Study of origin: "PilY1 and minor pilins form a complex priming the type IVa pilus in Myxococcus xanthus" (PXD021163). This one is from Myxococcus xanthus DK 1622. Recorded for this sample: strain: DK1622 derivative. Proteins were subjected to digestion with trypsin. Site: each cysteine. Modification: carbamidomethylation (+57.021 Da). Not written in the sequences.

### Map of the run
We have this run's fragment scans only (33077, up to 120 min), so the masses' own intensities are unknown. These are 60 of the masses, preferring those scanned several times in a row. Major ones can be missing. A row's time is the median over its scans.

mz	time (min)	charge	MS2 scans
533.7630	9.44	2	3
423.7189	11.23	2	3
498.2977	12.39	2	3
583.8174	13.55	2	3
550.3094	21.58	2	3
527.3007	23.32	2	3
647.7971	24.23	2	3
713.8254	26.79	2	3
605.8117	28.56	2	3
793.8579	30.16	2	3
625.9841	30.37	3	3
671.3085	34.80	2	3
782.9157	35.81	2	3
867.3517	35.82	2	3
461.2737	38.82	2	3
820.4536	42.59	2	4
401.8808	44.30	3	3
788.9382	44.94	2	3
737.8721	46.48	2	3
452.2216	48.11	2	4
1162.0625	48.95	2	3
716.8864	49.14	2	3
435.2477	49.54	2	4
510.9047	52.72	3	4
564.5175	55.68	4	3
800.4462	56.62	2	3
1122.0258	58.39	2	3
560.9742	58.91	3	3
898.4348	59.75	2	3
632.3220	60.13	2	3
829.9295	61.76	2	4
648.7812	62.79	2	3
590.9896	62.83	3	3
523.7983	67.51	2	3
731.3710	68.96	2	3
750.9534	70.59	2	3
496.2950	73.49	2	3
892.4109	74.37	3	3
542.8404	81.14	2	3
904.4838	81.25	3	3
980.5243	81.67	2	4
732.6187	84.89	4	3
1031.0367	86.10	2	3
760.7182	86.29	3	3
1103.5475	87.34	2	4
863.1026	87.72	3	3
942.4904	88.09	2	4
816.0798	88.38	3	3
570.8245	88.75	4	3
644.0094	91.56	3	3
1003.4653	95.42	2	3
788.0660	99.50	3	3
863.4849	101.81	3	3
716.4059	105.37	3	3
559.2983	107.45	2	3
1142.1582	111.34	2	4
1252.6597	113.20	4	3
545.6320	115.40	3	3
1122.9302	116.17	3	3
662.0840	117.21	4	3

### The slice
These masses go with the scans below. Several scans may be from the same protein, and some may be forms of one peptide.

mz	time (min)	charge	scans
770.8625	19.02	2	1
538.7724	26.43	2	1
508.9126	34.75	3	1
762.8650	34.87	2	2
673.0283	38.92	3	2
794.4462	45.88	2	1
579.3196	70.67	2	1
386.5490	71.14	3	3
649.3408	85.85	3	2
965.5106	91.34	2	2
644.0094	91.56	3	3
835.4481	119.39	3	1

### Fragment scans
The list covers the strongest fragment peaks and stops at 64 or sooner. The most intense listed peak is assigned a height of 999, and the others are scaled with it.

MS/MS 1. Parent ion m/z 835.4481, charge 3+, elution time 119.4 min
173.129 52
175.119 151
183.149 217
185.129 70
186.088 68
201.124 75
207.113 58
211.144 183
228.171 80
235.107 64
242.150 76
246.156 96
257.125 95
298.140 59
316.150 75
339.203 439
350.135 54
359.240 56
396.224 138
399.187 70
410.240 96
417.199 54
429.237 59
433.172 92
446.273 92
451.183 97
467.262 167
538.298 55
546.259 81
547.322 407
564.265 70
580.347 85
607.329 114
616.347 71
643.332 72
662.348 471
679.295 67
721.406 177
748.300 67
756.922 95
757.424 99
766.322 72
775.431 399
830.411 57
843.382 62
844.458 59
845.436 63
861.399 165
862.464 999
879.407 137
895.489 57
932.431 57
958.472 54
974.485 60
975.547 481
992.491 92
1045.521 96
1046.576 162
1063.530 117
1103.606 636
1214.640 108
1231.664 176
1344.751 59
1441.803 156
Ions assigned:
175.119  y1
246.156  y2
359.240  y3
446.273  y4
547.322  y5
662.348  y6
775.431  y7
862.464  y8
975.547  y9
1046.576  y10
1103.606  y11
1231.664  y12
1344.751  y13
1441.803  y14
721.406  y14 2+
756.922  y15 2+
235.107  b2
350.135  b3
451.183  b4
564.265  b5
679.295  b6
766.322  b7
879.407  b8
992.491  b9
1063.530  b10
757.424  y7-H2O
844.458  y8-H2O
845.436  y8-NH3
1214.640  y12-NH3
607.329  y12-H2O 2+
433.172  b4-H2O
546.259  b5-H2O
861.399  b8-H2O
974.485  b9-H2O
1045.521  b10-H2O
207.113  a2
173.129  int(SI-CO)
183.149  int(PL-CO)
185.129  int(IA)
186.088  int(QG)
201.124  int(SI)
211.144  int(PL)
242.150  int(LQ)
257.125  int(QGA)
298.140  int(IDS-H2O)
316.150  int(IDS)
339.203  int(PLQ)
396.224  int(PLQG)
410.240  int(APLQ)
417.199  int(SDTI)
429.237  int(IDSI)
467.262  int(PLQGA)
580.347  int(PLQGAL)
What it could be:
  FSDTIDSIIAPLQGALSLDTSIAR	0.99

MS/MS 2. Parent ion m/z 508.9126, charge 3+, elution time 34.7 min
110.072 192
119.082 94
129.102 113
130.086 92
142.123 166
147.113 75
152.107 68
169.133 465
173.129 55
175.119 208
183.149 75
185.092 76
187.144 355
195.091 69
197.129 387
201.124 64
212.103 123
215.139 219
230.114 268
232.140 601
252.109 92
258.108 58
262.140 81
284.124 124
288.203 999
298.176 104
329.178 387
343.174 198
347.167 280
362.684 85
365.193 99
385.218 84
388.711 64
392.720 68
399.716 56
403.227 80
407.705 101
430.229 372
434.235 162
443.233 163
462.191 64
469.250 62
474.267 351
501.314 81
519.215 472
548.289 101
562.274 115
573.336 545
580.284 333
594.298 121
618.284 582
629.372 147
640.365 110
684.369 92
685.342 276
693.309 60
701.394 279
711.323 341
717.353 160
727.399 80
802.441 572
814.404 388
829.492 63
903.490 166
Ions assigned:
175.119  y1
232.140  y2
347.167  y3
462.191  y4
519.215  y5
618.284  y6
717.353  y7
814.404  y8
407.705  y8 2+
252.109  b3
365.193  b4
580.284  b6
711.323  b7
562.274  b6-H2O
693.309  b7-H2O
110.072  Imm-H
What it could be:
  GHGISQMPVVGDDGR	0.99

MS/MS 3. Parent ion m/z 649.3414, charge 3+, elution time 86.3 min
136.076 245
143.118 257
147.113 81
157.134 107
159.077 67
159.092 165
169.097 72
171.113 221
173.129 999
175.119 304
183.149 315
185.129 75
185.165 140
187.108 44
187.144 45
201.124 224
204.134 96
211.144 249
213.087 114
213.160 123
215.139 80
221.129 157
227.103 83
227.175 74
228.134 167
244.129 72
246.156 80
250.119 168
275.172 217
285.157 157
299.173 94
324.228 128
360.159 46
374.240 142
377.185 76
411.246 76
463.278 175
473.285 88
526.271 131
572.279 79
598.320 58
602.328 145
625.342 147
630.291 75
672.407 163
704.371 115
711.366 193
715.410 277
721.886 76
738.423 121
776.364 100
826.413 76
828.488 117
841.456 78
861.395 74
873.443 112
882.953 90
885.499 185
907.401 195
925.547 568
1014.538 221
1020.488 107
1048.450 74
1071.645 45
Ions assigned:
147.113  y1
204.134  y2
275.172  y3
374.240  y4
672.407  y7
721.886  y13 2+
873.443  y16 2+
201.124  b2
1048.450  b9
187.108  y2-NH3
841.456  y16-CH4SO 2+
173.129  a2
228.134  int(VAG)
299.173  int(LNA)
136.076  Imm-Y
What it could be:
  TVGM(+15.99)VHEYDLLNALVAGK	0.90

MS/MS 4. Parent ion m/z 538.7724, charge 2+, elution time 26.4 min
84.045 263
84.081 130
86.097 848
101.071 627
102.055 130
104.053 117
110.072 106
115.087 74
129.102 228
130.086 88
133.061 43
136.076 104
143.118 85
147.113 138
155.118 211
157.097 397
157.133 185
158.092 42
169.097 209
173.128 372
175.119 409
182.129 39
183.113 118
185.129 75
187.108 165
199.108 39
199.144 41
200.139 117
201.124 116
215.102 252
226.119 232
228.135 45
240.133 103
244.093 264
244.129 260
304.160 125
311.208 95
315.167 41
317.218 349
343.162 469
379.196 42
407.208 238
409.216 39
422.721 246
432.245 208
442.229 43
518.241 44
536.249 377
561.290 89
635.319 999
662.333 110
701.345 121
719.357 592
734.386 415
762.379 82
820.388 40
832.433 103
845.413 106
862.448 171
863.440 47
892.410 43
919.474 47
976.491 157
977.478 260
Ions assigned:
175.119  y1
407.208  y3
536.249  y4
635.319  y5
734.386  y6
862.448  y7
977.478  y8
215.102  b2
343.162  b3
442.229  b4
158.092  y1-NH3
518.241  y4-H2O
845.413  y7-NH3
422.721  y7-H2O 2+
187.108  a2
315.167  a3
84.045  Imm-E-H2O
101.071  Imm-Q
102.055  Imm-E
104.053  Imm-M
What it could be:
  VDQVVETMR	0.99

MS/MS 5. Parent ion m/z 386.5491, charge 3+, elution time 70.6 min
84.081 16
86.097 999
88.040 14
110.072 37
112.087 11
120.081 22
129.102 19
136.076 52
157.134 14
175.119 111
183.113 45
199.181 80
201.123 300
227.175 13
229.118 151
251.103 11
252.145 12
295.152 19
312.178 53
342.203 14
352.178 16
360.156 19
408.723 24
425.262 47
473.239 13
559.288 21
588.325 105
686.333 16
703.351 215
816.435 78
Ions assigned:
175.119  y1
312.178  y2
425.262  y3
588.325  y4
703.351  y5
352.178  y5 2+
816.435  y6
408.723  y6 2+
229.118  b2
342.203  b3
295.152  y2-NH3
201.123  a2
199.181  int(LI-CO)
227.175  int(LI)
86.097  Imm-L/I
88.040  Imm-D
110.072  Imm-H
112.087  Imm-R-NH3
136.076  Imm-Y
What it could be:
  IDLIDYLHR	0.99

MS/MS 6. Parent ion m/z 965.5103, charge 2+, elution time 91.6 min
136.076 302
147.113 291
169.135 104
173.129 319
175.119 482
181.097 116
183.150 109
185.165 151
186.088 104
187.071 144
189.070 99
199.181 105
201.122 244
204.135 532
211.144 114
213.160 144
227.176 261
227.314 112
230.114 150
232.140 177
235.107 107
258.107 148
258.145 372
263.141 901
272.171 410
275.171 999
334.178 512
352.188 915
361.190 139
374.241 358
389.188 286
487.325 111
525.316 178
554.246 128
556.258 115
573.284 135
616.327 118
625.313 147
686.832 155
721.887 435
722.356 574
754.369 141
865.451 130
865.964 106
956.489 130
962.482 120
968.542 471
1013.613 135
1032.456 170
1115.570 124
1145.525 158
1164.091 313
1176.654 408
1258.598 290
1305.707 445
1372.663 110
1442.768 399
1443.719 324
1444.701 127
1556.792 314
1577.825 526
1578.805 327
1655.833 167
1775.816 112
Against scan 3, this peptide measures about 16.00 Da lighter. Shared peaks include that scan's b2, y1, y2, y3, y4 and y13 2+. Moved by the same mass, divided by the ion's charge: scan 3's b9 to 1032.456, y16 2+ to 865.451.
Ions assigned:
147.113  y1
204.135  y2
275.171  y3
374.241  y4
487.325  y5
1013.613  y10
1176.654  y11
1305.707  y12
1442.768  y13
721.887  y13 2+
865.451  y16 2+
201.122  b2
258.145  b3
389.188  b4
625.313  b6
754.369  b7
1032.456  b9
1145.525  b10
1258.598  b11
1372.663  b12
686.832  b12 2+
1443.719  b13
722.356  b13 2+
1556.792  b14
1655.833  b15
173.129  a2
361.190  a4
956.489  prec-H2O 2+
185.165  int(LV-CO)
186.088  int(NA)
189.070  int(GM)
199.181  int(LL-CO)
213.160  int(LV)
227.176  int(LL)
136.076  Imm-Y
What it could be:
  TVGMVHEYDLLNALVAGK	0.99

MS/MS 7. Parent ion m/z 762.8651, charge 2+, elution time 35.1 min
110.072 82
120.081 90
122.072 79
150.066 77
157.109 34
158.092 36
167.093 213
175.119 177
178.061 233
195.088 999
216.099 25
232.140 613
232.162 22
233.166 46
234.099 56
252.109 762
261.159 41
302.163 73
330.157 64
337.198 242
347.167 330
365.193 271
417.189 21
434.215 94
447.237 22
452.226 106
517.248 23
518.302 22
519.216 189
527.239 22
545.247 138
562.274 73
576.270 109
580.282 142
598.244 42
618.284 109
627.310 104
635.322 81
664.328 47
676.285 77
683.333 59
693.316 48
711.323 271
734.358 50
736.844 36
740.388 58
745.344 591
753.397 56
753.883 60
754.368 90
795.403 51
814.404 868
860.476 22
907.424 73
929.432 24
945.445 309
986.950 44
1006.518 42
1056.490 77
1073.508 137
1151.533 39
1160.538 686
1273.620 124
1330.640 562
Same neutral mass as scan 2, at another charge and at about the same time. Shared peaks include scan 2's b6, b7, y1, y2, y3, y5, y6 and y8.
Ions assigned:
175.119  y1
232.140  y2
347.167  y3
519.216  y5
618.284  y6
814.404  y8
945.445  y9
1073.508  y10
1160.538  y11
1273.620  y12
1330.640  y13
734.358  y14 2+
195.088  b2
252.109  b3
365.193  b4
452.226  b5
580.282  b6
711.323  b7
1006.518  b10
157.109  y1-H2O
158.092  y1-NH3
234.099  b3-H2O
434.215  b5-H2O
562.274  b6-H2O
693.316  b7-H2O
167.093  a2
337.198  a4
683.333  a7
216.099  int(SQ)
110.072  Imm-H
What it could be:
  GHGISQMPVVGDDGR	0.99

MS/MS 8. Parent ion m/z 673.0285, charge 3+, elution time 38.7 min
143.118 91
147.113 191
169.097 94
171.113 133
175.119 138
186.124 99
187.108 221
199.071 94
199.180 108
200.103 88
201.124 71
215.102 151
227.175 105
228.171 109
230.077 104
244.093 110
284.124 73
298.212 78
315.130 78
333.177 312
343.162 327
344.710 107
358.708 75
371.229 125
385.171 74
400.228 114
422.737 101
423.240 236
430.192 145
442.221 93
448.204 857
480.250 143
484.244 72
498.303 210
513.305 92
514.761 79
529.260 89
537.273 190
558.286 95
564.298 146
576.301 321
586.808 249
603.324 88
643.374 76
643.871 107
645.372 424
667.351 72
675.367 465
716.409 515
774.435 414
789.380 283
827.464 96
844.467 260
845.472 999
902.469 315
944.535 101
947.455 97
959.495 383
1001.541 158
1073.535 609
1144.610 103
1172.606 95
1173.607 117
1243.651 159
Ions assigned:
147.113  y1
333.177  y3
448.204  y4
576.301  y5
675.367  y6
774.435  y7
845.472  y8
423.240  y8 2+
944.535  y9
1173.607  y11
498.303  b4
645.372  b5
716.409  b6
358.708  b6 2+
844.467  b7
422.737  b7 2+
959.495  b8
480.250  b8 2+
1073.535  b9
537.273  b9 2+
1172.606  b10
586.808  b10 2+
1243.651  b11
430.192  y4-H2O
558.286  y5-H2O
827.464  y8-H2O
1144.610  a10
667.351  prec-NH3 3+
143.118  int(VA-CO)
171.113  int(VA)
200.103  int(AQ)
228.171  int(VK)
230.077  int(DN)
244.093  int(QD)
315.130  int(AQD)
What it could be:
  LREVFAQDNVAVVKDGEK	0.99

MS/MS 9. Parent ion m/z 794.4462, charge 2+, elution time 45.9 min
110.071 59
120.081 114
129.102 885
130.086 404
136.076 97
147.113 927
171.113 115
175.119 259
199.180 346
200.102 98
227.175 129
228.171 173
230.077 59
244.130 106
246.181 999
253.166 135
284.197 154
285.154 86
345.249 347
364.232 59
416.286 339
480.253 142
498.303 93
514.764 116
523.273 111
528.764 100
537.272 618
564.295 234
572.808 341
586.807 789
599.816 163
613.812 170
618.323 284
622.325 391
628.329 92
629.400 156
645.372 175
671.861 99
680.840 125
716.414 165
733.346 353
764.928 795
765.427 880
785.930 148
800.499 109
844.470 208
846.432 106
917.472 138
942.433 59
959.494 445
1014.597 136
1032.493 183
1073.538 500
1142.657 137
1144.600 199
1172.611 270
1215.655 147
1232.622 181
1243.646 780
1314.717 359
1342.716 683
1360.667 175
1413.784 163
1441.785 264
Compared with scan 8, this peptide measures about 429.19 Da lighter. Shared peaks include that scan's b8, b8 2+, b9, b9 2+, b10, b10 2+, b11 and y1. Moved by the same mass: that scan's y6 to 246.181 (y2 here), y7 to 345.249 (y3 here), y8 to 416.286 (y4 here).
Ions assigned:
147.113  y1
246.181  y2
345.249  y3
416.286  y4
629.400  y6
498.303  b4
645.372  b5
716.414  b6
844.470  b7
959.494  b8
480.253  b8 2+
1073.538  b9
537.272  b9 2+
1172.611  b10
586.807  b10 2+
1243.646  b11
622.325  b11 2+
1342.716  b12
671.861  b12 2+
1441.785  b13
129.102  y1-H2O
130.086  y1-NH3
228.171  y2-H2O
253.166  b2-NH3
528.764  b9-NH3 2+
613.812  b11-NH3 2+
1215.655  a11
1314.717  a12
1413.784  a13
785.930  prec-NH3 2+
171.113  int(VA)
200.102  int(AQ)
230.077  int(DN)
285.154  int(NVA)
120.081  Imm-F
What it could be:
  LREVFAQDNVAVVK	0.99

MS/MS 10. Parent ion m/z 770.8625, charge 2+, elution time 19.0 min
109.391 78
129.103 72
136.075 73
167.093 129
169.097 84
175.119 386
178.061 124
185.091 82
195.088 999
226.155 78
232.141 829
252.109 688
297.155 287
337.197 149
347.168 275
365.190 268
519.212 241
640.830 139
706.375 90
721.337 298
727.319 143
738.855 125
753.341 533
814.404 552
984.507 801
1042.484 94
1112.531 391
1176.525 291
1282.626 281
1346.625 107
Against scan 2, this peptide measures about 15.99 Da heavier. The peaks in common include scan 2's b3, b4, y1, y2, y3, y5 and y8. Moved by the same mass: scan 2's b7 to 727.319.
Ions assigned:
175.119  y1
232.141  y2
347.168  y3
519.212  y5
814.404  y8
1176.525  y11
1346.625  y13
195.088  b2
252.109  b3
365.190  b4
727.319  b7
1112.531  y11-CH4SO
167.093  a2
337.197  a4
What it could be:
  GHGISQM(+15.99)PVVGDDGR	0.99

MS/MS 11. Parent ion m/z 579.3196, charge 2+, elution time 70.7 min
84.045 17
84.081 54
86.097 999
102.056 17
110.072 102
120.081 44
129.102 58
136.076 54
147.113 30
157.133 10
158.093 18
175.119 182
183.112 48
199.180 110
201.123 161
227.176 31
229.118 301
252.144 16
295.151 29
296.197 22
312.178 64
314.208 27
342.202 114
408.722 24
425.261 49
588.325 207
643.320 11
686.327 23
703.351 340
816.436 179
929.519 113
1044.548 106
The same neutral mass as scan 5, at another charge and at about the same time. The peaks in common include scan 5's b3, y1, y2, y3, y4, y5, y6 and y6 2+.
Ions assigned:
175.119  y1
312.178  y2
425.261  y3
588.325  y4
703.351  y5
816.436  y6
408.722  y6 2+
929.519  y7
1044.548  y8
229.118  b2
342.202  b3
158.093  y1-NH3
295.151  y2-NH3
686.327  y5-NH3
201.123  a2
314.208  a3
199.180  int(LI-CO)
227.176  int(LI)
86.097  Imm-L/I
110.072  Imm-H
136.076  Imm-Y
What it could be:
  IDLIDYLHR	0.99

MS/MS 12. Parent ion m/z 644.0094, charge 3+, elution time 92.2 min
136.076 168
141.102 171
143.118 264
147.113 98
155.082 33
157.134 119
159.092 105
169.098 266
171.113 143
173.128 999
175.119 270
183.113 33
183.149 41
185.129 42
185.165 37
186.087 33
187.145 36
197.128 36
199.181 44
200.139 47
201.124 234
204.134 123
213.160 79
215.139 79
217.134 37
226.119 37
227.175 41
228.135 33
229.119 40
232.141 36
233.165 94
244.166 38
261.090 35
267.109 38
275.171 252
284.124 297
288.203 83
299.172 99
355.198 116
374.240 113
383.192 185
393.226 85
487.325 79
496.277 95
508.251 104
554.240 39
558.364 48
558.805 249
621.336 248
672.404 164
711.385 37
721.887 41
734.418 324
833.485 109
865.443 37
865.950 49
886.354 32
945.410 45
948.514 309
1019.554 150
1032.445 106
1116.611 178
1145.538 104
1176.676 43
The same neutral mass as scan 6, at another charge. The peaks in common include that scan's y1, y2, y3, y4, y5, y11, y13 2+ and y16 2+.
Ions assigned:
147.113  y1
204.134  y2
275.171  y3
374.240  y4
487.325  y5
244.166  y5 2+
558.364  y6
672.404  y7
1176.676  y11
721.887  y13 2+
865.443  y16 2+
201.124  b2
1032.445  b9
1145.538  b10
183.113  b2-H2O
173.128  a2
228.135  int(VAG)
299.172  int(LNA)
136.076  Imm-Y
865.950  y16 2+ 13C
What it could be:
  TVGMVHEYDLLNALVAGK	0.99

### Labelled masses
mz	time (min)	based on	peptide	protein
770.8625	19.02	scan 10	GHGISQM(+15.99)PVVGDDGR	Cystathionine beta-synthase (Q1DAQ3)
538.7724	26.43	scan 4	VDQVVETMR	Cystathionine beta-synthase (Q1DAQ3)
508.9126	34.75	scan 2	GHGISQMPVVGDDGR	Cystathionine beta-synthase (Q1DAQ3)
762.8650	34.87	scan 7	GHGISQMPVVGDDGR	Cystathionine beta-synthase (Q1DAQ3)
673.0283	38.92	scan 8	LREVFAQDNVAVVKDGEK	Cystathionine beta-synthase (Q1DAQ3)
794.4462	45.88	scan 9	LREVFAQDNVAVVK	Cystathionine beta-synthase (Q1DAQ3)
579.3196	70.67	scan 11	IDLIDYLHR	Cystathionine beta-synthase (Q1DAQ3)
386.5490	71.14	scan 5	IDLIDYLHR	Cystathionine beta-synthase (Q1DAQ3)
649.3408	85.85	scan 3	TVGM(+15.99)VHEYDLLNALVAGK	Cystathionine beta-synthase (Q1DAQ3)
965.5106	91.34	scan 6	TVGMVHEYDLLNALVAGK	Cystathionine beta-synthase (Q1DAQ3)
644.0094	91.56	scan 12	TVGMVHEYDLLNALVAGK	Cystathionine beta-synthase (Q1DAQ3)
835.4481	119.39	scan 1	FSDTIDSIIAPLQGALSLDTSIAR	Cystathionine beta-synthase (Q1DAQ3)

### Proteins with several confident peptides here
- Scans 1, 2, 3, 4, 5, 6, 7, 8, 9, 10, 11 and 12: 7 peptides of Cystathionine beta-synthase (MXAN_2041, Q1DAQ3). These scans cover residues 351-392, 395-436 and 444-452 of its 455 residues.